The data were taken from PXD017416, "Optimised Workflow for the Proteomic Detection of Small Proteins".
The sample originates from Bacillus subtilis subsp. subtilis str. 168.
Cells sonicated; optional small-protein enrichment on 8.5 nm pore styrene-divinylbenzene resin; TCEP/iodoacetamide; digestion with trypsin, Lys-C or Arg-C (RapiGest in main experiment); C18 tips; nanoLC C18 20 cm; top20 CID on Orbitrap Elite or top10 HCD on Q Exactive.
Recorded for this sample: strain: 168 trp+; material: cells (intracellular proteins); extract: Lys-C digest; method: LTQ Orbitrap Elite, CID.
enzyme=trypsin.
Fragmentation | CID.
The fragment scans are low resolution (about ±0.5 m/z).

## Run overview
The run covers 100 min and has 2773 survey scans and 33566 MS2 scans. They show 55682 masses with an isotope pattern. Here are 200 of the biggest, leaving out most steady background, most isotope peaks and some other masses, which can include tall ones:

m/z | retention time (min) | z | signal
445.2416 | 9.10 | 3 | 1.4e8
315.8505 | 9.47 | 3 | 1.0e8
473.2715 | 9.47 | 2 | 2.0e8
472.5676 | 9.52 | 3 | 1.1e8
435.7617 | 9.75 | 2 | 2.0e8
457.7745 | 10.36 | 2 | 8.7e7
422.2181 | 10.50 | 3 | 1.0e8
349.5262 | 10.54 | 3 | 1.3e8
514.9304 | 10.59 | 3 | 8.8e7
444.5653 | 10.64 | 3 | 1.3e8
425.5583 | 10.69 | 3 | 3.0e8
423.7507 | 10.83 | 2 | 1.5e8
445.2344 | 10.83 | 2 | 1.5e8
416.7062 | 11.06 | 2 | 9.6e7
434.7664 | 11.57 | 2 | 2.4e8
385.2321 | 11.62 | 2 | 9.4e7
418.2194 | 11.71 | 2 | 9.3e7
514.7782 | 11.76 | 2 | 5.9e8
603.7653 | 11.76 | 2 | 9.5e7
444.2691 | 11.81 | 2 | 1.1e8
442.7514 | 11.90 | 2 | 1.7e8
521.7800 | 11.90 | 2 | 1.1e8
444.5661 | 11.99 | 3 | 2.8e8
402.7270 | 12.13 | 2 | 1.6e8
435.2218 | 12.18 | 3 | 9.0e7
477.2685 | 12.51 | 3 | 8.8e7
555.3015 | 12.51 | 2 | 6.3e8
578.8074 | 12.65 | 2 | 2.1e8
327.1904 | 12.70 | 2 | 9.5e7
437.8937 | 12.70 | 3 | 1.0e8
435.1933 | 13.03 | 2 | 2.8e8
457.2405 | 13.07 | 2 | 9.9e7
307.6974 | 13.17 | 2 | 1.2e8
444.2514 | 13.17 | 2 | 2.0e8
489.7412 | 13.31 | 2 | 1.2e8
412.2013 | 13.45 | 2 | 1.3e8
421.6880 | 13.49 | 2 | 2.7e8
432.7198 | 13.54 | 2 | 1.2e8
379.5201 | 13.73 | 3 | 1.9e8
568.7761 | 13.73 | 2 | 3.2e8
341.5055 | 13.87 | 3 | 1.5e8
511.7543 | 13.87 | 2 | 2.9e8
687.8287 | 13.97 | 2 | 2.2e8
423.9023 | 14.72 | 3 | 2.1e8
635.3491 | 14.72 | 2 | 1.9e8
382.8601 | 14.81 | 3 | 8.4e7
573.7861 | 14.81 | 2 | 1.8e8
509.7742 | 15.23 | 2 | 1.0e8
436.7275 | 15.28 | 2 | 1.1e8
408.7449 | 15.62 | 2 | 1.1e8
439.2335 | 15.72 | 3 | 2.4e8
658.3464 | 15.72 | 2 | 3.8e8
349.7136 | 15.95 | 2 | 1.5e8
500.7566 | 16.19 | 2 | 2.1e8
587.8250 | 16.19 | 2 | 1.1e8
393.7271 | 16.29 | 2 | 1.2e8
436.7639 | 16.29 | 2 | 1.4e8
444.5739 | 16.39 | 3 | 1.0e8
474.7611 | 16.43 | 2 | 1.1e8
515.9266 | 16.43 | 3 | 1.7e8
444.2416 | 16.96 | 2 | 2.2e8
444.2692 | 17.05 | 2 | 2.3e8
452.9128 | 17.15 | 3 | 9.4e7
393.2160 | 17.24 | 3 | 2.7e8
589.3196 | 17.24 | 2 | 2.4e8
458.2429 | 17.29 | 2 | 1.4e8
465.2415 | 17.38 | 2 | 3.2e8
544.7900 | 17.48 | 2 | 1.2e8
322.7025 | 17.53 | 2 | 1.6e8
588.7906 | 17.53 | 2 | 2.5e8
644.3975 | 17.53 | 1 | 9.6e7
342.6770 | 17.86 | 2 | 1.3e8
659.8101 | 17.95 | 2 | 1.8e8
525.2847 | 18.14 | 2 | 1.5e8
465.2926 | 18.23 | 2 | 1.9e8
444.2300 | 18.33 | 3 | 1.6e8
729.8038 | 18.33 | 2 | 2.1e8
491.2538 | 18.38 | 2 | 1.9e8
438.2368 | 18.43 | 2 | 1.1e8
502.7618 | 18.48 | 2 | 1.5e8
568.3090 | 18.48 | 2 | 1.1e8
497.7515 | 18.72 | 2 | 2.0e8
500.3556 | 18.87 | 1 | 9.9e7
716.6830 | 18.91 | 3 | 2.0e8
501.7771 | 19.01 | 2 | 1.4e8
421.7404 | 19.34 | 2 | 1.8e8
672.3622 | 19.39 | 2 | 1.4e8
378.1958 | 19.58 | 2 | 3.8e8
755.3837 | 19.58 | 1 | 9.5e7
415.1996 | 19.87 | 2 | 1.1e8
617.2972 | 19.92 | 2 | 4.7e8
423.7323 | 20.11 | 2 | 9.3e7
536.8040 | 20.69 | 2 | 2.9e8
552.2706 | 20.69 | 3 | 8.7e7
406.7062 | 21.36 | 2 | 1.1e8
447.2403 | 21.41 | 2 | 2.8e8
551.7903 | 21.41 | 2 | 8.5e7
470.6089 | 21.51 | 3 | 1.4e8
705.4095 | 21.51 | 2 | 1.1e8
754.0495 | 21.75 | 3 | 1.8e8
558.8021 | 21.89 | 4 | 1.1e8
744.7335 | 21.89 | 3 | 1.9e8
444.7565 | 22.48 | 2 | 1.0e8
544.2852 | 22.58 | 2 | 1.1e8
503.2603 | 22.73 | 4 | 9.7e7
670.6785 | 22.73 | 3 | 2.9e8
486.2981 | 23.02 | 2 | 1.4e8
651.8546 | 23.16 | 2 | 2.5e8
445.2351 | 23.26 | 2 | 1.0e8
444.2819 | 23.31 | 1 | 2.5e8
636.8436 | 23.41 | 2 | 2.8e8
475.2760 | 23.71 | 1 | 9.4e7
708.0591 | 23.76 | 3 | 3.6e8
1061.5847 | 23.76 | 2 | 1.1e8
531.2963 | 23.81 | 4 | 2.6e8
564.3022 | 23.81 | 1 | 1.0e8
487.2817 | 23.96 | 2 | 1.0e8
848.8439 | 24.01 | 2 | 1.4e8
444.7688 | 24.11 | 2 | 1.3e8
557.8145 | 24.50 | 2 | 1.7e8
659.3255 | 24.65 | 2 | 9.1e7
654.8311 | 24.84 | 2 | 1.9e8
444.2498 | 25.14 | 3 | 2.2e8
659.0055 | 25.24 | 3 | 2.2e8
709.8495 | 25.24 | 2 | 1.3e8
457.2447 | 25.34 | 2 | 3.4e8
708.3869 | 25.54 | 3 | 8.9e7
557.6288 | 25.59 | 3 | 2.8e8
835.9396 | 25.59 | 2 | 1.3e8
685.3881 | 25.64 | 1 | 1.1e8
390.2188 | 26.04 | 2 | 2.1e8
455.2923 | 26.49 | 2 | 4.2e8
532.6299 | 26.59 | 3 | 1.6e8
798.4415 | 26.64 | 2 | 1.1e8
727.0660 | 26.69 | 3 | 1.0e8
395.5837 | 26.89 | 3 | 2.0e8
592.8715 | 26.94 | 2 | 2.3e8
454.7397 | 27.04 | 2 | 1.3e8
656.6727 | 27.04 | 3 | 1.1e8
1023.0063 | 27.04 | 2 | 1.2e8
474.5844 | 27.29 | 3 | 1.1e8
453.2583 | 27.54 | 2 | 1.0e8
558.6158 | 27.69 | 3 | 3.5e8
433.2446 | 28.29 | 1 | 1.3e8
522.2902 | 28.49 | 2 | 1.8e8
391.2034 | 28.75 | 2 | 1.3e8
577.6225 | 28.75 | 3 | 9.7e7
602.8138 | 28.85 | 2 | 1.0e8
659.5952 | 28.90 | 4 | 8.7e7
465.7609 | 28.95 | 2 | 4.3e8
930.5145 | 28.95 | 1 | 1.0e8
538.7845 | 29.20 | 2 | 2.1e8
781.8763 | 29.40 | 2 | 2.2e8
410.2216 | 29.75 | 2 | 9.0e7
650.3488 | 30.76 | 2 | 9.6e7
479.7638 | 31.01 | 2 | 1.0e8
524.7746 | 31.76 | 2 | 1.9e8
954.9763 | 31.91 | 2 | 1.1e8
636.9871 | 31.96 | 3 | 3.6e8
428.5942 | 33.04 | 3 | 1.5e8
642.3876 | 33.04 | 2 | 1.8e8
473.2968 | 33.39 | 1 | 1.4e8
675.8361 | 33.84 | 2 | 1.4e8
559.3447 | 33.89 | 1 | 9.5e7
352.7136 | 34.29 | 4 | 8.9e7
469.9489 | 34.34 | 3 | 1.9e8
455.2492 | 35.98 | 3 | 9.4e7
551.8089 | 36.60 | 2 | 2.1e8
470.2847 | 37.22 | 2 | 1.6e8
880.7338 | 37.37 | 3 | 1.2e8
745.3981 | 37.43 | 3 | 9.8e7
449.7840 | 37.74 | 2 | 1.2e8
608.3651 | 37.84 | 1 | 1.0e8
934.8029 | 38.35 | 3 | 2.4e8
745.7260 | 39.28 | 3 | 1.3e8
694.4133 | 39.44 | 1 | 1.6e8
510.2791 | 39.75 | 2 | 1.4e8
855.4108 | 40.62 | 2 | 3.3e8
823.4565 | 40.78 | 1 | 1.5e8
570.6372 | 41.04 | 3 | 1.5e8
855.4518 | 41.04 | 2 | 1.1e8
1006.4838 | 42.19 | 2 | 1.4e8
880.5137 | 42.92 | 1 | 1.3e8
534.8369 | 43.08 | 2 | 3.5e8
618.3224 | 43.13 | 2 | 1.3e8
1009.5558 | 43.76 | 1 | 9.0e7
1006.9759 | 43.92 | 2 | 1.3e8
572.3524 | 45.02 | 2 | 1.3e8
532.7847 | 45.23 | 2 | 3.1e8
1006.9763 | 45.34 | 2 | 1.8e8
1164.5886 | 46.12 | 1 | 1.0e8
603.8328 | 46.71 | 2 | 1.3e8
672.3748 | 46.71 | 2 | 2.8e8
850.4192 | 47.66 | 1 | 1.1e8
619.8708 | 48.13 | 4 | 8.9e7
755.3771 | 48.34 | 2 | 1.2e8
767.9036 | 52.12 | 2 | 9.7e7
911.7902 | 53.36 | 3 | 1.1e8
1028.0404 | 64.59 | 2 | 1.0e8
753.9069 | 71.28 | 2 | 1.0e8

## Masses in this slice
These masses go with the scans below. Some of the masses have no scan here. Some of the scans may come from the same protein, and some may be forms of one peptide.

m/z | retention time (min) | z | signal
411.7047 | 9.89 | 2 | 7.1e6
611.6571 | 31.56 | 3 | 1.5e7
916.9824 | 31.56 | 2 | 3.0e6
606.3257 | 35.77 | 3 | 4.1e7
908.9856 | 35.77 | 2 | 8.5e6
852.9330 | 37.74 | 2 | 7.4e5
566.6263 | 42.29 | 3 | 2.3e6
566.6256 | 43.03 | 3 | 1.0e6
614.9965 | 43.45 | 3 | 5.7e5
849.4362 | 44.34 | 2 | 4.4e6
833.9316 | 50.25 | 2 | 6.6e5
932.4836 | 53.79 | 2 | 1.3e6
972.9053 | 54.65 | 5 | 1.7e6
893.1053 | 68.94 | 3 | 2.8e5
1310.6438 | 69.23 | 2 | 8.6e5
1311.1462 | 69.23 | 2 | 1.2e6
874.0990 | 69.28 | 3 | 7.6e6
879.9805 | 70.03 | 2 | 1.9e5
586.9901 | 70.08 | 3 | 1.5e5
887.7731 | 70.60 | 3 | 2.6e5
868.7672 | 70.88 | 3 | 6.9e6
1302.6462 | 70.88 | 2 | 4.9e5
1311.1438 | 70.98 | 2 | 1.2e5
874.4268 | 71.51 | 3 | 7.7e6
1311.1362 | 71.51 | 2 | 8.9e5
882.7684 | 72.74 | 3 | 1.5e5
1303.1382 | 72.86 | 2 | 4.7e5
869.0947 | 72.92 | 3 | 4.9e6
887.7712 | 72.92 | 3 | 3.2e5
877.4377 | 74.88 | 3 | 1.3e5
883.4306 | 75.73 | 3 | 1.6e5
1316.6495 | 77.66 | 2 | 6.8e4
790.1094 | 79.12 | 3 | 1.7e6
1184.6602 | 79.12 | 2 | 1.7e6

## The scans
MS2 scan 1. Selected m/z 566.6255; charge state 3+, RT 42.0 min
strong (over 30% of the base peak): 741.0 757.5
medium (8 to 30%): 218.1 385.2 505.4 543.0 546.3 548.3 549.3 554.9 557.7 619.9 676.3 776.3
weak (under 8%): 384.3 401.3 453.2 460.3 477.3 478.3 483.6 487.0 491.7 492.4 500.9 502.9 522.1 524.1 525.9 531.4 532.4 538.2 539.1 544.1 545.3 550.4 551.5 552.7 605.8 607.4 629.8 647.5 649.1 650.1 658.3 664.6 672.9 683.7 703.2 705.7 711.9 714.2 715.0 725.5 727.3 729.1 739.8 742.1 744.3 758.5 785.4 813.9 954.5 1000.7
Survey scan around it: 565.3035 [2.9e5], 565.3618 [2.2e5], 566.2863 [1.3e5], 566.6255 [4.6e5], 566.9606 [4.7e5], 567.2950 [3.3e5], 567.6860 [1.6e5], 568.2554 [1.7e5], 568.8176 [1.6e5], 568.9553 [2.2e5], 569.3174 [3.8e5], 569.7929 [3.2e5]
Top candidate: none found

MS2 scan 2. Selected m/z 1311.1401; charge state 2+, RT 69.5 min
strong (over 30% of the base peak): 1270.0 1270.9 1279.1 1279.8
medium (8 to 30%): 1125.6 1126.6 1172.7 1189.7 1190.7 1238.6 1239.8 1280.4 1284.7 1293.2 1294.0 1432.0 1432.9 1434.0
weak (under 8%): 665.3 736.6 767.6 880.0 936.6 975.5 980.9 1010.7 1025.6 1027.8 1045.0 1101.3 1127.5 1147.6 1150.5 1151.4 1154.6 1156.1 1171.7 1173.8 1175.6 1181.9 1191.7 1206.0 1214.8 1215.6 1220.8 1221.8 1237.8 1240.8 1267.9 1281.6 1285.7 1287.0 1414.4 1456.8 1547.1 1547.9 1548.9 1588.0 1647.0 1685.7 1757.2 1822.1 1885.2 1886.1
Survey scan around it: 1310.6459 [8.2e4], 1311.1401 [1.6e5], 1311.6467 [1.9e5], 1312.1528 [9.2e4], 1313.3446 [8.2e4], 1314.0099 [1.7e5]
Top candidate: EERM(+15.99)EN(+0.98)GIVDLPATLAEALEEFK, low, 40%; EERM(+15.99)ENGIVDLPATLAEALEEFK isolated at M+1, very low, 15%
Protein: Glutamine synthetase (glnA, P12425), if the peptide is right
Fragment annotation for the first candidate: 665.3 is y_5; 736.6 is y_6; 936.6 is y_8; 1221.8 is y_11; 1432.0 is y_13; 1547.1 is y_14; 1172.7 is b_10-18; 1173.8 is b_10-18 isotope; 1432.9 is y_13 isotope; 1547.9 is y_14 isotope

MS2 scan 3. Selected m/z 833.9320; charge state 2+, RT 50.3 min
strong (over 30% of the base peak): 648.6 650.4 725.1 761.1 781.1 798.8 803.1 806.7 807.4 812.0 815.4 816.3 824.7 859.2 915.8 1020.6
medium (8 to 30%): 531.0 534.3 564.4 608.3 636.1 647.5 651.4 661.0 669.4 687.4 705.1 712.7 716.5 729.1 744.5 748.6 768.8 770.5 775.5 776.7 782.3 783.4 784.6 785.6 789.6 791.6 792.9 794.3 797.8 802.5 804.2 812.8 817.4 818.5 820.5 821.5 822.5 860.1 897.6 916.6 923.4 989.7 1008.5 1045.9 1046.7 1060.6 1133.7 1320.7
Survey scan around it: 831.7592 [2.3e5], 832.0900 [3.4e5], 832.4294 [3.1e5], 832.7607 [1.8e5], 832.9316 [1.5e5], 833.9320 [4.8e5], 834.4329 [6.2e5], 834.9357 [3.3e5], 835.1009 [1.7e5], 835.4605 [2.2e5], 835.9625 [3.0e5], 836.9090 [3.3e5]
Top candidate: (+26.02)-ALGEHLFEHFIEAK, medium, 65%
Protein: Glutamine synthetase (glnA, P12425), if the peptide is right
Fragment annotation: 744.5 is y_6; 1020.6 is y_8; 1133.7 is y_9; 636.1 is y_10^2+; 729.1 is y_12^2+; 534.3 is b_5; 647.5 is b_6; 794.3 is b_7; 923.4 is b_8; 1060.6 is b_9; 1320.7 is b_11; 761.1 is b_13^2+; 824.7 is p-18^2+

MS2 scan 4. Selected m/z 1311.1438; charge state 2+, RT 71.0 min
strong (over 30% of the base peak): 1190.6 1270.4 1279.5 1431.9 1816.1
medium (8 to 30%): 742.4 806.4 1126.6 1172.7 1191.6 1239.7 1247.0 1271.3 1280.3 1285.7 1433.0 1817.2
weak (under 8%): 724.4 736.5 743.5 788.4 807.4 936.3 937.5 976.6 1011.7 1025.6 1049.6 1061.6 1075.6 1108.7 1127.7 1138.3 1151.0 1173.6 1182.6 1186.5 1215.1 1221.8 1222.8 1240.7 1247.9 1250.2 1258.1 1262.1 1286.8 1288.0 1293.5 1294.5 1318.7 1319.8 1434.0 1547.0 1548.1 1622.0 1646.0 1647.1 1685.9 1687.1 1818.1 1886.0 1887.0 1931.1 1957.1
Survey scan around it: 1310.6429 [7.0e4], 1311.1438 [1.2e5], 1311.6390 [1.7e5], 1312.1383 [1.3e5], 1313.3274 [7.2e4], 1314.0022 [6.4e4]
Top candidate: EERM(+15.99)EN(+0.98)GIVDLPATLAEALEEFK, fairly high, 90%
Protein: Glutamine synthetase (glnA, P12425)
Fragment annotation: 736.5 is y_6; 1049.6 is y_9; 1221.8 is y_11; 1318.7 is y_12; 1431.9 is y_13; 1547.0 is y_14; 1646.0 is y_15; 1816.1 is y_17; 1931.1 is y_18; 1247.0 is y_22^2+; 806.4 is b_6; 976.6 is b_8; 1075.6 is b_9; 1190.6 is b_10; 1685.9 is b_15; 1886.0 is b_17; 1957.1 is b_18; 788.4 is b_6-18; 1172.7 is b_10-18; 1285.7 is b_11-18; 807.4 is b_6 isotope; 1191.6 is b_10 isotope; 1222.8 is y_11 isotope; 1319.8 is y_12 isotope; 1433.0 is y_13 isotope; 1548.1 is y_14 isotope; 1647.1 is y_15 isotope; 1687.1 is b_15 isotope; 1817.2 is y_17 isotope; 1887.0 is b_17 isotope

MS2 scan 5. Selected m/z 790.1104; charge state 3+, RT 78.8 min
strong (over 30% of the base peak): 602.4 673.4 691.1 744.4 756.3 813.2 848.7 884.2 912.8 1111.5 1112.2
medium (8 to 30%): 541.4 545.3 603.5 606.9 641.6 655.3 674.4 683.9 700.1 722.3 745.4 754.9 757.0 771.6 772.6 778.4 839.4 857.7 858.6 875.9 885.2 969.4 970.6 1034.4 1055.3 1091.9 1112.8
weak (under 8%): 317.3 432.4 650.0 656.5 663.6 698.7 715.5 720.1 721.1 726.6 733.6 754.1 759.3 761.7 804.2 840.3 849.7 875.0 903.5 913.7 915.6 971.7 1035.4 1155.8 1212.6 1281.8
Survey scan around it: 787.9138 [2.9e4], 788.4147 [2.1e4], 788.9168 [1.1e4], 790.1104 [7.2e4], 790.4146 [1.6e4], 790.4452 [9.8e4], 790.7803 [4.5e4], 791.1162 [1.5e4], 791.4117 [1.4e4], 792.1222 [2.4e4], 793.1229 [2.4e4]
Top candidate: SVDPAANPYLALSVLLAAGLDGIK, high, 99%
Protein: Glutamine synthetase (glnA, P12425)
Fragment annotation: 317.3 is y_3; 432.4 is y_4; 545.3 is y_5; 602.4 is y_6; 673.4 is y_7; 744.4 is y_8; 970.6 is y_10; 1034.4 is y_21^2+; 1091.9 is y_22^2+; 655.3 is b_7; 915.6 is b_9; 1212.6 is b_12; 606.9 is b_12^2+; 700.1 is b_14^2+; 756.3 is b_15^2+; 813.2 is b_16^2+; 848.7 is b_17^2+; 884.2 is b_18^2+; 912.8 is b_19^2+; 969.4 is b_20^2+; 1055.3 is b_22^2+; 1111.5 is b_23^2+; 641.6 is b_13-18^2+; 691.1 is b_14-18^2+; 875.0 is b_18-18^2+; 903.5 is b_19-18^2+; 839.4 is y_9-18 or b_17-18^2+; 857.7 is y_17^2+ or y_9; 603.5 is y_6 isotope; 656.5 is b_7 isotope; 674.4 is y_7 isotope; 745.4 is y_8 isotope; 971.7 is y_10 isotope

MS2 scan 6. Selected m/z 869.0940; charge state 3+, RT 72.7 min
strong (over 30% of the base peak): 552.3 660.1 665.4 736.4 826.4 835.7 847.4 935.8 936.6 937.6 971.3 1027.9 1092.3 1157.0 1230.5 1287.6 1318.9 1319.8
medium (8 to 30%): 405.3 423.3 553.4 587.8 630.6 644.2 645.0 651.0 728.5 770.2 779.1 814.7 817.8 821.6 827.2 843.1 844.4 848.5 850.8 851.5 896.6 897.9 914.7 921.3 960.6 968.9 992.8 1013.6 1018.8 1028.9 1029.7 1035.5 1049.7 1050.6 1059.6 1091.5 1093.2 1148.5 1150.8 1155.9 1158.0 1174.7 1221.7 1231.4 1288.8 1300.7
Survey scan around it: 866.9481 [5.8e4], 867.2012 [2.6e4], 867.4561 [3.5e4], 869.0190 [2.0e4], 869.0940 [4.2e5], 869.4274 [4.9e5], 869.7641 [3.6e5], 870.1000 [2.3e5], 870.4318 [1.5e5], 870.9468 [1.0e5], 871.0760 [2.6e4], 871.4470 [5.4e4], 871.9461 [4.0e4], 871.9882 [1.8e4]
Compared with scan 4, the neutral mass is about 16.01 Da lighter. The peaks in common include scan 4's y_6, y_9, y_11 and y_12. Shifted by that mass: that scan's b_9 to 1059.6.
Top candidate: EERMEN(+0.98)GIVDLPATLAEALEEFK, fairly high, 85%
Protein: Glutamine synthetase (glnA, P12425)
Fragment annotation: 423.3 is y_3; 552.3 is y_4; 665.4 is y_5; 736.4 is y_6; 936.6 is y_8; 1049.7 is y_9; 1221.7 is y_11; 1318.9 is y_12; 660.1 is y_12^2+; 847.4 is b_7; 1059.6 is b_9; 587.8 is b_10^2+; 1287.6 is b_11; 728.5 is b_13^2+; 779.1 is b_14^2+; 835.7 is b_15^2+; 935.8 is b_17^2+; 971.3 is b_18^2+; 1027.9 is b_19^2+; 1092.3 is b_20^2+; 1157.0 is b_21^2+; 1230.5 is b_22^2+; 405.3 is y_3-18; 1300.7 is y_12-18; 1018.8 is b_19-18^2+; 826.4 is y_22^3+ or b_15-18^2+; 553.4 is y_4 isotope; 937.6 is y_8 isotope; 1050.6 is y_9 isotope; 1288.8 is b_11 isotope; 1319.8 is y_12 isotope

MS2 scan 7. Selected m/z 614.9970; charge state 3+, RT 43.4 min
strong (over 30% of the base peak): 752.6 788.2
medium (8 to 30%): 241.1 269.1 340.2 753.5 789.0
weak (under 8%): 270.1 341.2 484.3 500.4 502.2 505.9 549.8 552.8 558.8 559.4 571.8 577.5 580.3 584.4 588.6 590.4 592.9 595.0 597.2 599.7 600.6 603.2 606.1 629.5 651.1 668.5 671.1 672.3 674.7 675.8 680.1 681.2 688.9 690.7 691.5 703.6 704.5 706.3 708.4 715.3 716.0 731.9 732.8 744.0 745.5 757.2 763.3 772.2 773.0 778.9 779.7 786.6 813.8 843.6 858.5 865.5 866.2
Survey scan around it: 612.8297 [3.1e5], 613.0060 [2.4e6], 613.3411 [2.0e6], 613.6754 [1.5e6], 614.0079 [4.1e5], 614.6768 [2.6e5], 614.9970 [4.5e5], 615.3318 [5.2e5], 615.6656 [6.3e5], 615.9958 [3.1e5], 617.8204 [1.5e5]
Top candidate: (+26.02)-LEAPAPIDRNIYVMSK, very low, 30%
Protein: Glutamine synthetase (glnA, P12425), if the peptide is right
Fragment annotation: 505.9 is y_8^2+; 668.5 is y_11^2+; 752.6 is y_13^2+; 788.2 is y_14^2+; 269.1 is b_2; 340.2 is b_3; 241.1 is a_2

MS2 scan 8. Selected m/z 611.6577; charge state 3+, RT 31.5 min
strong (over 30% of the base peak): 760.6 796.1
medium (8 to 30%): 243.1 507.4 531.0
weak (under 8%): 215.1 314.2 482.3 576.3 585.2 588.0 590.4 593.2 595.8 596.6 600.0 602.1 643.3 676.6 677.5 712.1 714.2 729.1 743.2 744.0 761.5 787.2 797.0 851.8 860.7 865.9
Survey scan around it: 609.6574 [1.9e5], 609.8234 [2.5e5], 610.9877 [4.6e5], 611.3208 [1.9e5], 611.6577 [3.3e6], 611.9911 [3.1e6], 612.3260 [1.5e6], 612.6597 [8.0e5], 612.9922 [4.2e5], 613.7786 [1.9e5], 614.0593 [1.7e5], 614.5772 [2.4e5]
Top candidate: LEAPAPIDRNIYVM(+15.99)SK, fairly high, 90%
Protein: Glutamine synthetase (glnA, P12425)
Fragment annotation: 643.3 is y_5; 676.6 is y_11^2+; 712.1 is y_12^2+; 760.6 is y_13^2+; 507.4 is y_13^3+; 796.1 is y_14^2+; 860.7 is y_15^2+; 243.1 is b_2; 314.2 is b_3; 215.1 is a_2; 531.0 is y_14^3+ or b_10-17^2+

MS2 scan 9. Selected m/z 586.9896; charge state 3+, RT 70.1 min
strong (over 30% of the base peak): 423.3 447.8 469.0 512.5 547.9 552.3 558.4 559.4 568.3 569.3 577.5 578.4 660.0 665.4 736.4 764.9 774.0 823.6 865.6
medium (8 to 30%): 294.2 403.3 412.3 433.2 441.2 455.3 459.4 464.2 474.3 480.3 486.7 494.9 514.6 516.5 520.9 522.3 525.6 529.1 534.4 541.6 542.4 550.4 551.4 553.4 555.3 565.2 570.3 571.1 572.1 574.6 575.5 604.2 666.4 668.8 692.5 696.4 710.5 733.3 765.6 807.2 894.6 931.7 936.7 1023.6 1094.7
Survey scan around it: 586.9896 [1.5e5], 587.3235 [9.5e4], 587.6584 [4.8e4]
Against scan 6, the neutral mass is about 846.31 Da lighter. Recurring here: scan 6's y_3, y_4, y_5, y_6 and y_12^2+. Moved by the same mass, divided by the ion's charge: that scan's b_11 to 441.2 (b_4 here), b_15^2+ to 412.3 (b_8^2+ here), b_17^2+ to 512.5 (b_10^2+ here), b_18^2+ to 547.9 (b_11^2+ here), b_20^2+ to 668.8 (b_13^2+ here).
Top candidate: IVDLPATLAEALEEFK, high, 99%
Protein: Glutamine synthetase (glnA, P12425)
Fragment annotation: 294.2 is y_2; 423.3 is y_3; 552.3 is y_4; 665.4 is y_5; 736.4 is y_6; 865.6 is y_7; 469.0 is y_8^2+; 525.6 is y_9^2+; 660.0 is y_12^2+; 774.0 is y_14^2+; 441.2 is b_4; 710.5 is b_7; 412.3 is b_8^2+; 894.6 is b_9; 447.8 is b_9^2+; 1023.6 is b_10; 512.5 is b_10^2+; 1094.7 is b_11; 547.9 is b_11^2+; 668.8 is b_13^2+; 807.2 is b_15^2+; 692.5 is b_7-18; 823.6 is b_8 or y_15^2+; 553.4 is y_4 isotope; 666.4 is y_5 isotope

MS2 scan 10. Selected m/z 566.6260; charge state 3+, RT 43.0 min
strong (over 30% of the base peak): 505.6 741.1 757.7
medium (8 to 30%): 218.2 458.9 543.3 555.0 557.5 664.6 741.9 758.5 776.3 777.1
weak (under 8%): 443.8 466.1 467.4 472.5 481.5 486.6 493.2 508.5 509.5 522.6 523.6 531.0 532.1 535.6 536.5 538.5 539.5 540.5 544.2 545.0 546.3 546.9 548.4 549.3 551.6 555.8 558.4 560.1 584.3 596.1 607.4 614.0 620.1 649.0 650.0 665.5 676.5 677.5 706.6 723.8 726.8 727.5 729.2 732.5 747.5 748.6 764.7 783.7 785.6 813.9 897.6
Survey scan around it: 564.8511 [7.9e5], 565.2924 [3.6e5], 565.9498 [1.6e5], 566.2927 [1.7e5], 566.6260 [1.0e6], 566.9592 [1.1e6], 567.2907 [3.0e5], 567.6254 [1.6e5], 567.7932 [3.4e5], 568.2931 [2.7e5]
Top candidate: ALGEHLFEH(+57.02)FIEAK, medium, 70%; ALGEHLFE(+57.02)HFIEAK, very low, 15%
Protein: Glutamine synthetase (glnA, P12425)
Fragment annotation for the first candidate: 218.2 is y_2; 607.4 is y_5; 664.6 is y_10^2+; 757.7 is y_12^2+; 505.6 is y_12^3+; 543.3 is y_13^3+; 897.6 is b_8; 741.1 is b_12^2+; 776.3 is b_13^2+

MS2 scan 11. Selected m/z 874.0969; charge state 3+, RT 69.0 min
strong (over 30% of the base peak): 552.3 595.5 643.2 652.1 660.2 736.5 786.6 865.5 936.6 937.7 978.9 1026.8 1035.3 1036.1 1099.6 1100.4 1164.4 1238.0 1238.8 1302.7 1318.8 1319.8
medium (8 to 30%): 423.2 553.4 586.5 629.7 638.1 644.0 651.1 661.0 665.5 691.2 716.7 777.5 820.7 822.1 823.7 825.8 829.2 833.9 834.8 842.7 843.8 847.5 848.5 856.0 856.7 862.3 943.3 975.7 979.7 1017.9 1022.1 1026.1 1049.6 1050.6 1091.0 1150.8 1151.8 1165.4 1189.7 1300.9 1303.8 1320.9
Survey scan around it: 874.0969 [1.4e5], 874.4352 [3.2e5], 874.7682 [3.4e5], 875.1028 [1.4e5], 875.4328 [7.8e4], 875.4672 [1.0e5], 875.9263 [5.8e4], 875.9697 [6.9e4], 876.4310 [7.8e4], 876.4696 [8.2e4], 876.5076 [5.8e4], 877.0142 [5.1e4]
Relative to scan 4, the neutral mass is about 1.00 Da lighter. Shared peaks include scan 4's y_6, y_9 and y_12.
Top candidate: EERM(+15.99)ENGIVDLPATLAEALEEFK, high, 99%
Protein: Glutamine synthetase (glnA, P12425)
Fragment annotation: 423.2 is y_3; 552.3 is y_4; 665.5 is y_5; 736.5 is y_6; 865.5 is y_7; 936.6 is y_8; 1049.6 is y_9; 1150.8 is y_10; 1318.8 is y_12; 660.2 is y_12^2+; 716.7 is y_13^2+; 823.7 is y_15^2+; 862.3 is b_7; 1189.7 is b_10; 595.5 is b_10^2+; 1302.7 is b_11; 652.1 is b_11^2+; 786.6 is b_14^2+; 943.3 is b_17^2+; 978.9 is b_18^2+; 1035.3 is b_19^2+; 1099.6 is b_20^2+; 1164.4 is b_21^2+; 1238.0 is b_22^2+; 847.5 is y_7-18; 1026.1 is b_19-18^2+; 553.4 is y_4 isotope; 937.7 is y_8 isotope; 1050.6 is y_9 isotope; 1151.8 is y_10 isotope; 1303.8 is b_11 isotope; 1319.8 is y_12 isotope

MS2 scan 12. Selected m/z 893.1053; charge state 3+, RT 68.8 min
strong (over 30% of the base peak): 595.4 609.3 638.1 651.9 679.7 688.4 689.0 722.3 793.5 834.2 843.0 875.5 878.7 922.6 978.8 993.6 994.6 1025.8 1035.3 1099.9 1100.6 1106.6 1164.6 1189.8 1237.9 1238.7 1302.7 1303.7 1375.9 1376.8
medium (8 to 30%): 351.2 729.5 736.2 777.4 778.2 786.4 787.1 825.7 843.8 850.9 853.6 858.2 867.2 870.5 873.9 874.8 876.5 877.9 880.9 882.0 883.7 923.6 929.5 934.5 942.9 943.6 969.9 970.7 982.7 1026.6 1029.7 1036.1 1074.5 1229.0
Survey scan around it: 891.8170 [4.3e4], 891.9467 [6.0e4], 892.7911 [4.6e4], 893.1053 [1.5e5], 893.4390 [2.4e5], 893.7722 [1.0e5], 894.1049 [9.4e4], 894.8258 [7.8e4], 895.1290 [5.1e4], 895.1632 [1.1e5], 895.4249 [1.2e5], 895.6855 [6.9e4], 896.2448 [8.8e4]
Top candidate: unidentified

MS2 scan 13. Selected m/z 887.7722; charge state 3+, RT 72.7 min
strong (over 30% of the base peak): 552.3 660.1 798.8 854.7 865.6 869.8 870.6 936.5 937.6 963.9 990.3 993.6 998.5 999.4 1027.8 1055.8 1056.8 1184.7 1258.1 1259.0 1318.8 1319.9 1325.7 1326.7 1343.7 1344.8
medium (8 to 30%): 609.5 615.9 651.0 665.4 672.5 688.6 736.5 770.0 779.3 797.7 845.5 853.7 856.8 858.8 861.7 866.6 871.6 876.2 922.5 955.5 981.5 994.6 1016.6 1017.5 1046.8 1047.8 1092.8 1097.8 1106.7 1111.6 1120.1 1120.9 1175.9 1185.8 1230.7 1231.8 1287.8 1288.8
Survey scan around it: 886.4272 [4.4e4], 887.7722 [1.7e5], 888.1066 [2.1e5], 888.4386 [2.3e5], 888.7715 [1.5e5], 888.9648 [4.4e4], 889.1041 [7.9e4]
Top candidate: (+57.02)-EERMENGIVDLPATLAEALEEFK, very low, 30%; EERME(+57.02)NGIVDLPATLAEALEEFK, very low, 10%; EE(+57.02)RMENGIVDLPATLAEALEEFK, very low, 10%; E(+57.02)ERMENGIVDLPATLAEALEEFK, very low, 10%
Protein: Glutamine synthetase (glnA, P12425), if the peptide is right
Fragment annotation for the first candidate: 552.3 is y_4; 665.4 is y_5; 736.5 is y_6; 865.6 is y_7; 936.5 is y_8; 1318.8 is y_12; 660.1 is y_12^2+; 1016.6 is b_8; 1230.7 is b_10; 615.9 is b_10^2+; 1343.7 is b_11; 672.5 is b_11^2+; 963.9 is b_17^2+; 999.4 is b_18^2+; 1055.8 is b_19^2+; 1120.1 is b_20^2+; 1184.7 is b_21^2+; 1258.1 is b_22^2+; 1046.8 is b_19-18^2+; 1175.9 is b_21-18^2+; 866.6 is y_7 isotope; 937.6 is y_8 isotope; 1017.5 is b_8 isotope; 1231.8 is b_10 isotope; 1319.9 is y_12 isotope; 1344.8 is b_11 isotope

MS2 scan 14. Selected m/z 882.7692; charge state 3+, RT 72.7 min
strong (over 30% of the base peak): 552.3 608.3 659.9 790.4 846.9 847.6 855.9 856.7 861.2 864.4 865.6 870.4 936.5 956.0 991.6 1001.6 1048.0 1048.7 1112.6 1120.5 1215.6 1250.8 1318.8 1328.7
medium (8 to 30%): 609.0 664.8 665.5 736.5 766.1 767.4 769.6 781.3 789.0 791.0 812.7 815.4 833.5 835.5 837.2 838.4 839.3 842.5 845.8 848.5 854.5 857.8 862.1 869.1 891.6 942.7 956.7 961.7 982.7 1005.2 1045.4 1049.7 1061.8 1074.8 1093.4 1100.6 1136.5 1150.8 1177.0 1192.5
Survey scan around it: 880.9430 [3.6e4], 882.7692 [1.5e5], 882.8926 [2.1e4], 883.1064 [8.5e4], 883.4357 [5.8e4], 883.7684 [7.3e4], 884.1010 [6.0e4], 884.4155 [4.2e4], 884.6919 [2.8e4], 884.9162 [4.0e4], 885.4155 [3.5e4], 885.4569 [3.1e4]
Compared with scan 11, the neutral mass is about 26.02 Da heavier. Shared peaks include scan 11's y_4, y_5, y_6, y_7, y_8, y_10, y_12 and y_12^2+. Shifted by that mass, divided by the ion's charge: scan 11's b_10 to 1215.6, b_10^2+ to 608.3, b_11 to 1328.7, b_11^2+ to 664.8, b_17^2+ to 956.0.
Top candidate: (+26.02)-EERM(+15.99)ENGIVDLPATLAEALEEFK, medium, 75%
Protein: Glutamine synthetase (glnA, P12425), if the peptide is right
Fragment annotation: 552.3 is y_4; 665.5 is y_5; 736.5 is y_6; 865.6 is y_7; 936.5 is y_8; 1150.8 is y_10; 1318.8 is y_12; 659.9 is y_12^2+; 1001.6 is b_8; 1100.6 is b_9; 1215.6 is b_10; 608.3 is b_10^2+; 1328.7 is b_11; 664.8 is b_11^2+; 855.9 is b_15^2+; 891.6 is b_16^2+; 956.0 is b_17^2+; 991.6 is b_18^2+; 1048.0 is b_19^2+; 1112.6 is b_20^2+; 1177.0 is b_21^2+; 1250.8 is b_22^2+; 870.4 is b_7-18; 982.7 is b_18-18^2+

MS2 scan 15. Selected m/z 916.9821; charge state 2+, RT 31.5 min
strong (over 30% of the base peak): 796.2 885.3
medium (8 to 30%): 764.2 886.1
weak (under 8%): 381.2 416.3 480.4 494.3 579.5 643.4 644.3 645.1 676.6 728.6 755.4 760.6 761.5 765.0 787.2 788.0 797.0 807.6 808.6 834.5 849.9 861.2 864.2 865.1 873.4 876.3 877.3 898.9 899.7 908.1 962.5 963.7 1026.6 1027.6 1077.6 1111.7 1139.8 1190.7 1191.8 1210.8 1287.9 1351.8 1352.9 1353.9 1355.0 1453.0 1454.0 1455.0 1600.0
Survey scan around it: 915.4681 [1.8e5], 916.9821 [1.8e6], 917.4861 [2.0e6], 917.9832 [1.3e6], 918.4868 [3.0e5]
The same neutral mass as scan 8, in a different charge state and at about the same time. Recurring here: scan 8's y_5, y_11^2+, y_13^2+ and y_14^2+.
Top candidate: LEAPAPIDRNIYVM(+15.99)SK, high, 99%
Protein: Glutamine synthetase (glnA, P12425)
Fragment annotation: 381.2 is y_3; 480.4 is y_4; 643.4 is y_5; 1026.6 is y_8; 1351.8 is y_11; 676.6 is y_11^2+; 760.6 is y_13^2+; 796.2 is y_14^2+; 963.7 is b_9; 1077.6 is b_10; 1190.7 is b_11; 1353.9 is b_12; 1453.0 is b_13; 787.2 is y_14-18^2+; 1027.6 is y_8 isotope; 1191.8 is b_11 isotope; 1352.9 is y_11 isotope; 1355.0 is b_12 isotope; 1454.0 is b_13 isotope

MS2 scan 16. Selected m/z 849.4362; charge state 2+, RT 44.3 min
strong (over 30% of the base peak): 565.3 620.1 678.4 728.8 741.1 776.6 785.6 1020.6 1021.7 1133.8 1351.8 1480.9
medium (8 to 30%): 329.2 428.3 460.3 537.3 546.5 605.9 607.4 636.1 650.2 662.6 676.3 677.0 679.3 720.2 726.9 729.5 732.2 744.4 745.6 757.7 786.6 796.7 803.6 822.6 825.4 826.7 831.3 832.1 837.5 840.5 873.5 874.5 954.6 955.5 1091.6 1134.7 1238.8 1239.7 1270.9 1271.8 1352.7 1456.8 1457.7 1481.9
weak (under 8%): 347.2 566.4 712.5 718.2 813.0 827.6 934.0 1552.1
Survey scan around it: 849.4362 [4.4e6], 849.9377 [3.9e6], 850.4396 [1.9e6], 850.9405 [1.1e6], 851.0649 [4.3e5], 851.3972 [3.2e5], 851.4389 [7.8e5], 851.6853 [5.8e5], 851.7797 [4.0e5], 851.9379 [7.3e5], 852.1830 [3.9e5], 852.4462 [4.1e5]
Top candidate: (+57.02)-ALGEHLFEHFIEAK, medium, 75%
Protein: Glutamine synthetase (glnA, P12425), if the peptide is right
Fragment annotation: 347.2 is y_3; 460.3 is y_4; 607.4 is y_5; 744.4 is y_6; 873.5 is y_7; 1020.6 is y_8; 1133.8 is y_9; 1270.9 is y_10; 636.1 is y_10^2+; 1456.8 is y_12; 728.8 is y_12^2+; 785.6 is y_13^2+; 428.3 is b_4; 565.3 is b_5; 678.4 is b_6; 825.4 is b_7; 954.6 is b_8; 1091.6 is b_9; 546.5 is b_9^2+; 1238.8 is b_10; 620.1 is b_10^2+; 1351.8 is b_11; 1480.9 is b_12; 741.1 is b_12^2+; 329.2 is y_3-18; 537.3 is a_5; 776.6 is b_13^2+ or y_13-18^2+; 840.5 is p-18^2+; 566.4 is b_5 isotope; 679.3 is b_6 isotope; 745.6 is y_6 isotope; 874.5 is y_7 isotope; 955.5 is b_8 isotope; 1021.7 is y_8 isotope; 1134.7 is y_9 isotope; 1239.7 is b_10 isotope; 1271.8 is y_10 isotope; 1352.7 is b_11 isotope; 1457.7 is y_12 isotope; 1481.9 is b_12 isotope

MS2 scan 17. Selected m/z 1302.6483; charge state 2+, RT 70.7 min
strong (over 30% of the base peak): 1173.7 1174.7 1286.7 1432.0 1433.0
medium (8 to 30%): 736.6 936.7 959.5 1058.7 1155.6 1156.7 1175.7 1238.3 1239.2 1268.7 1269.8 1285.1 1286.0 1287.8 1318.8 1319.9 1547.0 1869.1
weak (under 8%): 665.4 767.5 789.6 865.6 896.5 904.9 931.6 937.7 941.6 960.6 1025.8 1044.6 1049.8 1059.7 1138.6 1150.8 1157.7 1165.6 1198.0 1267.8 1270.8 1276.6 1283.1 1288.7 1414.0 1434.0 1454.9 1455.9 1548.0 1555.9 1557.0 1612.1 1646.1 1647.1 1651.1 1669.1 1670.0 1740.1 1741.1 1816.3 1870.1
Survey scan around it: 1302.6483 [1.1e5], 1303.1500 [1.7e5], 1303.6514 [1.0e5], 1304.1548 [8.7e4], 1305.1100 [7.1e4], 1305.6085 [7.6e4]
Relative to scan 6, the neutral mass is about 0.98 Da lighter. Recurring here: scan 6's y_5, y_6, y_8, y_9 and y_12.
Top candidate: EERMENGIVDLPATLAEALEEFK, high, 99%
Protein: Glutamine synthetase (glnA, P12425)
Fragment annotation: 665.4 is y_5; 736.6 is y_6; 865.6 is y_7; 936.7 is y_8; 1049.8 is y_9; 1150.8 is y_10; 1318.8 is y_12; 1432.0 is y_13; 1547.0 is y_14; 1646.1 is y_15; 1238.3 is y_22^2+; 789.6 is b_6; 959.5 is b_8; 1058.7 is b_9; 1173.7 is b_10; 1286.7 is b_11; 1454.9 is b_13; 1555.9 is b_14; 1669.1 is b_15; 1740.1 is b_16; 1869.1 is b_17; 1414.0 is y_13-18; 941.6 is b_8-18; 1155.6 is b_10-18; 1268.7 is b_11-18; 1651.1 is b_15-18; 931.6 is a_8; 937.7 is y_8 isotope; 960.6 is b_8 isotope; 1059.7 is b_9 isotope; 1174.7 is b_10 isotope; 1269.8 is b_11-18 isotope; 1287.8 is b_11 isotope; 1319.9 is y_12 isotope; 1433.0 is y_13 isotope; 1455.9 is b_13 isotope; 1548.0 is y_14 isotope; 1557.0 is b_14 isotope; 1647.1 is y_15 isotope; 1670.0 is b_15 isotope; 1870.1 is b_17 isotope

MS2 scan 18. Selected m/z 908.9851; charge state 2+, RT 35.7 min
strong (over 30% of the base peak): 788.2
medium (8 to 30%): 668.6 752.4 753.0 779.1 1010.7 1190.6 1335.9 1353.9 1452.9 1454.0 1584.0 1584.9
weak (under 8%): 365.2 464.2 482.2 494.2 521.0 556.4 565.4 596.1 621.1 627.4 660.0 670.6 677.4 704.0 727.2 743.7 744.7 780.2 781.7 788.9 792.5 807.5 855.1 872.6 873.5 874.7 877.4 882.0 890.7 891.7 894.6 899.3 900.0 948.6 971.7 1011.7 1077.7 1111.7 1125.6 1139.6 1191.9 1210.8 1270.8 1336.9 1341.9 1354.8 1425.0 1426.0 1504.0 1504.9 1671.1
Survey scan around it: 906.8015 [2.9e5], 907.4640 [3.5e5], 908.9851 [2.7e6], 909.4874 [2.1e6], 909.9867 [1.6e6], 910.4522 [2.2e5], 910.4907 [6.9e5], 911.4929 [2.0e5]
Compared with scan 15, this peptide measures about 15.99 Da lighter. Shared peaks include scan 15's b_10, b_11, b_12 and b_13. Shifted by that mass, divided by the ion's charge: scan 15's y_3 to 365.2, y_5 to 627.4, y_8 to 1010.7, y_11 to 1335.9, y_11^2+ to 668.6.
Top candidate: LEAPAPIDRNIYVMSK, high, 99%
Protein: Glutamine synthetase (glnA, P12425)
Fragment annotation: 365.2 is y_3; 627.4 is y_5; 1010.7 is y_8; 1335.9 is y_11; 668.6 is y_11^2+; 704.0 is y_12^2+; 1504.0 is y_13; 752.4 is y_13^2+; 788.2 is y_14^2+; 482.2 is b_5; 807.5 is b_8; 1077.7 is b_10; 1190.6 is b_11; 1353.9 is b_12; 1452.9 is b_13; 1584.0 is b_14; 1671.1 is b_15; 779.1 is y_14-18^2+; 1011.7 is y_8 isotope; 1354.8 is b_12 isotope; 1454.0 is b_13 isotope; 1504.9 is y_13 isotope; 1584.9 is b_14 isotope

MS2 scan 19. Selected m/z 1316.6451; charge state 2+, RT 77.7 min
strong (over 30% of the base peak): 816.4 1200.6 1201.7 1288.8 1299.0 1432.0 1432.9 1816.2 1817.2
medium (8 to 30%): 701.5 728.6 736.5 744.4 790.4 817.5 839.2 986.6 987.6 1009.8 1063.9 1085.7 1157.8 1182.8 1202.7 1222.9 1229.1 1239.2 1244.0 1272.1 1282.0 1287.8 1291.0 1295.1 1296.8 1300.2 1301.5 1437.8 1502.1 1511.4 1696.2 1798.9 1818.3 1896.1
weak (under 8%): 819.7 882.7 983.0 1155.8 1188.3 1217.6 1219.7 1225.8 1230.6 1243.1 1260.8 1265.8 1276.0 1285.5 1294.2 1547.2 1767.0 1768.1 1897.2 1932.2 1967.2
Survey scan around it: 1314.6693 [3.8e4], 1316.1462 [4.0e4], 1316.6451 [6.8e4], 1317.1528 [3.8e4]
Top candidate: no peptide assigned

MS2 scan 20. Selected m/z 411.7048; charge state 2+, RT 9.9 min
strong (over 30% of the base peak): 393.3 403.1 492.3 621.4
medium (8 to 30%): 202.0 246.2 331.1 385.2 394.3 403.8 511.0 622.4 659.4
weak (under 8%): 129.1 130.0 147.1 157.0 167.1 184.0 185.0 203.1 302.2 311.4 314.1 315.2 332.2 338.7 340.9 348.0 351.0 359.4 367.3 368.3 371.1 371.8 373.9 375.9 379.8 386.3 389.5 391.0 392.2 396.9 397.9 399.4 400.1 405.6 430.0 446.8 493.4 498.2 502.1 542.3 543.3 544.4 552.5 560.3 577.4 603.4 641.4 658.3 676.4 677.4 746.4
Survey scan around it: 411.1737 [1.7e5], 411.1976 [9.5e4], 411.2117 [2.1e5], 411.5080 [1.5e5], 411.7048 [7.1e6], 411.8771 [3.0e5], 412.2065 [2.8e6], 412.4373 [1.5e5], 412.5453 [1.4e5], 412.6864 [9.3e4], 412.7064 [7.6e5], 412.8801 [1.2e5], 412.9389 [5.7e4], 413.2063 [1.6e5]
Top candidate: SNEVM(+15.99)VK, high, 99%
Protein: Glutamine synthetase (glnA, P12425)
Fragment annotation: 147.1 is y_1; 246.2 is y_2; 393.3 is y_3; 492.3 is y_4; 621.4 is y_5; 202.0 is b_2; 331.1 is b_3; 577.4 is b_5; 676.4 is b_6; 603.4 is y_5-18; 185.0 is b_2-17; 314.1 is b_3-17; 659.4 is b_6-17; 403.1 is p-18^2+; 493.4 is y_4 isotope; 622.4 is y_5 isotope; 677.4 is b_6 isotope

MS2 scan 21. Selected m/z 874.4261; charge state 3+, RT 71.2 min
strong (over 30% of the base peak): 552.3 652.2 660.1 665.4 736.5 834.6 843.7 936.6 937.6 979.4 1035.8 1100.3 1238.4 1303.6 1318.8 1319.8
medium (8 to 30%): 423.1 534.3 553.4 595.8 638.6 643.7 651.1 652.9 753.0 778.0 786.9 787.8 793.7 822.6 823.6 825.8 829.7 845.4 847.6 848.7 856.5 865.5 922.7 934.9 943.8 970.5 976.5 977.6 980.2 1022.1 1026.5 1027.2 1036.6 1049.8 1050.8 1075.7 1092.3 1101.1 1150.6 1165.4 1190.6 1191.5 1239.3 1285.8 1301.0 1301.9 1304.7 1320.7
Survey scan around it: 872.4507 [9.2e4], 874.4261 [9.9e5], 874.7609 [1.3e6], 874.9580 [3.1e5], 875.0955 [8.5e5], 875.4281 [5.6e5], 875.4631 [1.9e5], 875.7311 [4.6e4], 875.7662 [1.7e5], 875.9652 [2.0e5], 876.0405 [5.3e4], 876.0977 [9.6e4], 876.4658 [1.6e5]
Same neutral mass as scan 4, in a different charge state and at about the same time. The peaks in common include that scan's b_8, b_9, b_10, y_6, y_9 and y_12.
Top candidate: EERM(+15.99)EN(+0.98)GIVDLPATLAEALEEFK, fairly high, 85%
Protein: Glutamine synthetase (glnA, P12425)
Fragment annotation: 552.3 is y_4; 665.4 is y_5; 736.5 is y_6; 865.5 is y_7; 936.6 is y_8; 1049.8 is y_9; 1150.6 is y_10; 1318.8 is y_12; 660.1 is y_12^2+; 976.5 is b_8; 1075.7 is b_9; 1190.6 is b_10; 595.8 is b_10^2+; 1303.6 is b_11; 652.2 is b_11^2+; 786.9 is b_14^2+; 843.7 is b_15^2+; 943.8 is b_17^2+; 979.4 is b_18^2+; 1035.8 is b_19^2+; 1100.3 is b_20^2+; 1238.4 is b_22^2+; 847.6 is y_7-18; 845.4 is b_7-18; 778.0 is b_14-18^2+; 834.6 is b_15-18^2+; 534.3 is y_4-18 or a_4; 553.4 is y_4 isotope; 848.7 is y_7-18 isotope; 937.6 is y_8 isotope; 977.6 is b_8 isotope; 1050.8 is y_9 isotope; 1191.5 is b_10 isotope; 1304.7 is b_11 isotope; 1319.8 is y_12 isotope

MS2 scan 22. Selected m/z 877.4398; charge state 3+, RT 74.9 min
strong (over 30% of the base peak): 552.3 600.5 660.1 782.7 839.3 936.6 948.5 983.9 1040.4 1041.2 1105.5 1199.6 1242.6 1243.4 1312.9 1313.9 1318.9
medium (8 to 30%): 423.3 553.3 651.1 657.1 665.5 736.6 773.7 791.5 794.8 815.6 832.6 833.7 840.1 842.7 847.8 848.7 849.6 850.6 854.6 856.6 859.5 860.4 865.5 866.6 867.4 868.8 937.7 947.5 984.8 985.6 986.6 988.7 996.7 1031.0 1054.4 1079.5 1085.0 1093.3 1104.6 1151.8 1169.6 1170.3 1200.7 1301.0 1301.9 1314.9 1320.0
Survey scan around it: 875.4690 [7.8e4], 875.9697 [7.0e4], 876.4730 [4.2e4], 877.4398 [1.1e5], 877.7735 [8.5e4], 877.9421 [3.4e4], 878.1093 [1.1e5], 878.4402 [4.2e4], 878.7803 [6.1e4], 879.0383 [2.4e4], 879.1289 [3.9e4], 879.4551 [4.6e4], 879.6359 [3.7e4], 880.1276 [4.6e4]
Against scan 17, this peptide measures about 26.02 Da heavier. Shared peaks include that scan's y_5, y_6, y_7, y_8 and y_12. Shifted by that mass: that scan's b_8 to 985.6, b_10 to 1199.6, b_11 to 1312.9.
Top candidate: (+26.02)-EERMENGIVDLPATLAEALEEFK, medium, 75%
Protein: Glutamine synthetase (glnA, P12425), if the peptide is right
Fragment annotation: 423.3 is y_3; 552.3 is y_4; 665.5 is y_5; 736.6 is y_6; 865.5 is y_7; 936.6 is y_8; 1318.9 is y_12; 660.1 is y_12^2+; 985.6 is b_8; 1199.6 is b_10; 600.5 is b_10^2+; 1312.9 is b_11; 657.1 is b_11^2+; 791.5 is b_14^2+; 983.9 is b_18^2+; 1040.4 is b_19^2+; 1104.6 is b_20^2+; 1169.6 is b_21^2+; 1242.6 is b_22^2+; 839.3 is b_15-18^2+; 553.3 is y_4 isotope; 866.6 is y_7 isotope; 937.7 is y_8 isotope; 986.6 is b_8 isotope; 1200.7 is b_10 isotope; 1313.9 is b_11 isotope; 1320.0 is y_12 isotope

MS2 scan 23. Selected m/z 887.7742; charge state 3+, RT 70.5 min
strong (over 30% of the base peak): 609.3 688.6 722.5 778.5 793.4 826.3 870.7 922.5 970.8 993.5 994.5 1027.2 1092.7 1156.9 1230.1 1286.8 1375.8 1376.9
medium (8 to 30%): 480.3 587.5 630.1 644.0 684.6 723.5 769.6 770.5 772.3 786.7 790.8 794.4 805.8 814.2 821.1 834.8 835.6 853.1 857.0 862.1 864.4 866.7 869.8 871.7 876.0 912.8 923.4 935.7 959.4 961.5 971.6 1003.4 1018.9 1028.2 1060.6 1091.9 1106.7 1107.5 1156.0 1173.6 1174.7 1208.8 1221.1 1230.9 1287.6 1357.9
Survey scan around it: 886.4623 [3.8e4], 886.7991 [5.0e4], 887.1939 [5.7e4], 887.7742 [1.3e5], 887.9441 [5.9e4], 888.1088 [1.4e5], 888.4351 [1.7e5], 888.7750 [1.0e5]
Top candidate: EERMENGIVDLPATLAEALEE(+57.02)FK, very low, 25%; EERMENGIVDLPATLAEALE(+57.02)EFK, very low, 10%
Protein: Glutamine synthetase (glnA, P12425), if the peptide is right
Fragment annotation for the first candidate: 480.3 is y_3; 609.3 is y_4; 722.5 is y_5; 793.4 is y_6; 922.5 is y_7; 993.5 is y_8; 1106.7 is y_9; 1375.8 is y_12; 688.6 is y_12^2+; 959.4 is b_8; 1173.6 is b_10; 587.5 is b_10^2+; 644.0 is b_11^2+; 778.5 is b_14^2+; 870.7 is b_16^2+; 970.8 is b_18^2+; 1027.2 is b_19^2+; 1091.9 is b_20^2+; 772.3 is b_6-17; 769.6 is b_14-18^2+; 961.5 is b_18-18^2+; 723.5 is y_5 isotope; 794.4 is y_6 isotope; 923.4 is y_7 isotope; 994.5 is y_8 isotope; 1107.5 is y_9 isotope; 1174.7 is b_10 isotope; 1376.9 is y_12 isotope

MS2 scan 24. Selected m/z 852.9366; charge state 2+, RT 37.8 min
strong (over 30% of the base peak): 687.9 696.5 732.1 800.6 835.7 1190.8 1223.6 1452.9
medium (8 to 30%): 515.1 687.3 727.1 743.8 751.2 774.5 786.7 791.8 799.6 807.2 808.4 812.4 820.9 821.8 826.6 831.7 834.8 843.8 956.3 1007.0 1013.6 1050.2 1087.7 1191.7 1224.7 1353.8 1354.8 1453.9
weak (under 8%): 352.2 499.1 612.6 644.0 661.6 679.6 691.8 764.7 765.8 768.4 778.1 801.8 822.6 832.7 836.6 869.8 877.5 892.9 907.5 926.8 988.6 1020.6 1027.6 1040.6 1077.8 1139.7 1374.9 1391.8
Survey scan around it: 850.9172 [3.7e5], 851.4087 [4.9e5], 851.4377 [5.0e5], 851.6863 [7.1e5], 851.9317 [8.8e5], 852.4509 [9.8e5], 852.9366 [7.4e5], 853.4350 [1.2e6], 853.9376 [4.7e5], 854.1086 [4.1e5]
Against scan 15, this peptide measures about 128.09 Da lighter. Shared peaks include scan 15's b_10, b_11, b_12 and b_13. Moved by the same mass, divided by the ion's charge: that scan's y_4 to 352.2 (y_3 here), y_5 to 515.1 (y_4 here), y_11 to 1223.6 (y_10 here), y_11^2+ to 612.6 (y_10^2+ here), y_13^2+ to 696.5 (y_12^2+ here).
Top candidate: LEAPAPIDRNIYVM(+15.99)S, high, 99%
Protein: Glutamine synthetase (glnA, P12425)
Fragment annotation: 352.2 is y_3; 515.1 is y_4; 1013.6 is y_8; 1223.6 is y_10; 612.6 is y_10^2+; 1391.8 is y_12; 696.5 is y_12^2+; 732.1 is y_13^2+; 1077.8 is b_10; 1190.8 is b_11; 1353.8 is b_12; 1452.9 is b_13; 727.1 is b_13^2+; 800.6 is b_14^2+; 1374.9 is y_12-17; 843.8 is p-18^2+; 1191.7 is b_11 isotope; 1224.7 is y_10 isotope; 1354.8 is b_12 isotope; 1453.9 is b_13 isotope

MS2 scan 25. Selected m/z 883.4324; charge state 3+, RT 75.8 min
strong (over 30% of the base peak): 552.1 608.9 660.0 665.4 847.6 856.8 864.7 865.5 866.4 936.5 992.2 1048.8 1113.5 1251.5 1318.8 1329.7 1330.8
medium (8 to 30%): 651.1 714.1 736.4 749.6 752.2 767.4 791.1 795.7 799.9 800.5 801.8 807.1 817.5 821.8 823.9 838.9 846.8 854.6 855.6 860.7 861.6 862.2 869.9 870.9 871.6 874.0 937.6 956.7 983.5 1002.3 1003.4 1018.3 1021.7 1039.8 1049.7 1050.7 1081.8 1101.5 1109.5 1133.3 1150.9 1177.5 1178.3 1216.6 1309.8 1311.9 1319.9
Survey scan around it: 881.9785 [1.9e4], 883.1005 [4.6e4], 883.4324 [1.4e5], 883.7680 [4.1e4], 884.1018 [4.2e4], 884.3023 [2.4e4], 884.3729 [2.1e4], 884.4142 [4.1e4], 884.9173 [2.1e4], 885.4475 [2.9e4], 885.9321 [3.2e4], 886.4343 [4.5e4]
Against scan 11, this peptide measures about 28.01 Da heavier. Shared peaks include scan 11's y_5, y_6, y_7, y_8, y_10, y_12 and y_12^2+. Moved by the same mass, divided by the ion's charge: scan 11's b_14^2+ to 800.5, b_20^2+ to 1113.5, b_21^2+ to 1178.3, b_22^2+ to 1251.5.
Top candidate: (+27.99)-EERM(+15.99)ENGIVDLPATLAEALEEFK, medium, 65%
Protein: Glutamine synthetase (glnA, P12425), if the peptide is right
Fragment annotation: 665.4 is y_5; 736.4 is y_6; 865.5 is y_7; 936.5 is y_8; 1150.9 is y_10; 1318.8 is y_12; 660.0 is y_12^2+; 800.5 is b_14^2+; 856.8 is b_15^2+; 1113.5 is b_20^2+; 1178.3 is b_21^2+; 1251.5 is b_22^2+; 552.1 is y_4 or b_9^2+; 866.4 is y_7 isotope; 937.6 is y_8 isotope; 1319.9 is y_12 isotope

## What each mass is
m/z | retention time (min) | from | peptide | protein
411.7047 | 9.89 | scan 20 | SNEVM(+15.99)VK | glnA
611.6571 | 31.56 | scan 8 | LEAPAPIDRNIYVM(+15.99)SK | glnA
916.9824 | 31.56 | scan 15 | LEAPAPIDRNIYVM(+15.99)SK | glnA
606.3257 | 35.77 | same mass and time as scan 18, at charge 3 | LEAPAPIDRNIYVMSK | glnA
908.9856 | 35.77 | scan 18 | LEAPAPIDRNIYVMSK | glnA
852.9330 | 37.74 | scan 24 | LEAPAPIDRNIYVM(+15.99)S | glnA
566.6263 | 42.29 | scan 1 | unassigned | -
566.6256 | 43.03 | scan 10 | ALGEHLFEH(+57.02)FIEAK (site uncertain) | glnA
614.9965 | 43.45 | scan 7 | (+26.02)-LEAPAPIDRNIYVMSK (only a guess) | glnA, if the peptide is right
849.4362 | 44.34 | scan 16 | (+57.02)-ALGEHLFEHFIEAK (uncertain) | glnA, if the peptide is right
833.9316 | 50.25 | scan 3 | (+26.02)-ALGEHLFEHFIEAK (uncertain) | glnA, if the peptide is right
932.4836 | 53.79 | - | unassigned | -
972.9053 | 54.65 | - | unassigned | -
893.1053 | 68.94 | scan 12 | unassigned | -
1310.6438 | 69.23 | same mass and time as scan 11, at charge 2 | EERM(+15.99)ENGIVDLPATLAEALEEFK | glnA
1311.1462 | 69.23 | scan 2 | EERM(+15.99)EN(+0.98)GIVDLPATLAEALEEFK (only a guess) | glnA, if the peptide is right
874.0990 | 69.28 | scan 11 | EERM(+15.99)ENGIVDLPATLAEALEEFK | glnA
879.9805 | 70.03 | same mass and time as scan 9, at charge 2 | IVDLPATLAEALEEFK | glnA
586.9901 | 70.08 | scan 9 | IVDLPATLAEALEEFK | glnA
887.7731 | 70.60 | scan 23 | EERMENGIVDLPATLAEALEE(+57.02)FK (only a guess) | glnA, if the peptide is right
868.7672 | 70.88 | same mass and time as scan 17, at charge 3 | EERMENGIVDLPATLAEALEEFK | glnA
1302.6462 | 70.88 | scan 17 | EERMENGIVDLPATLAEALEEFK | glnA
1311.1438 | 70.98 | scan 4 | EERM(+15.99)EN(+0.98)GIVDLPATLAEALEEFK | glnA
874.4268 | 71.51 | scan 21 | EERM(+15.99)EN(+0.98)GIVDLPATLAEALEEFK | glnA
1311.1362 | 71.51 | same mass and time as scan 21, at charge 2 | EERM(+15.99)EN(+0.98)GIVDLPATLAEALEEFK | glnA
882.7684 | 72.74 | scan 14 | (+26.02)-EERM(+15.99)ENGIVDLPATLAEALEEFK (uncertain) | glnA, if the peptide is right
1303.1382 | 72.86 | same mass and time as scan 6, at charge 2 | EERMEN(+0.98)GIVDLPATLAEALEEFK | glnA
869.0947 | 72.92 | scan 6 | EERMEN(+0.98)GIVDLPATLAEALEEFK | glnA
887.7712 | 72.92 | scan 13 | (+57.02)-EERMENGIVDLPATLAEALEEFK (only a guess) | glnA, if the peptide is right
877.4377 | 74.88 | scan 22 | (+26.02)-EERMENGIVDLPATLAEALEEFK (uncertain) | glnA, if the peptide is right
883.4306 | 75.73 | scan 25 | (+27.99)-EERM(+15.99)ENGIVDLPATLAEALEEFK (uncertain) | glnA, if the peptide is right
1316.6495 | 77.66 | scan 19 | unassigned | -
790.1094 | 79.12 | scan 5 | SVDPAANPYLALSVLLAAGLDGIK | glnA
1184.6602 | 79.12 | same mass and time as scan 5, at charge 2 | SVDPAANPYLALSVLLAAGLDGIK | glnA

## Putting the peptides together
- Scans 4, 5, 6, 8, 9, 10, 11, 15, 17, 18, 20, 21 and 24: 7 peptides of Glutamine synthetase (glnA, P12425). These scans cover residues 336-359 and 362-421 of its 444 residues. Scans 2, 3, 7, 13, 14, 16, 22, 23 and 25 may belong here too.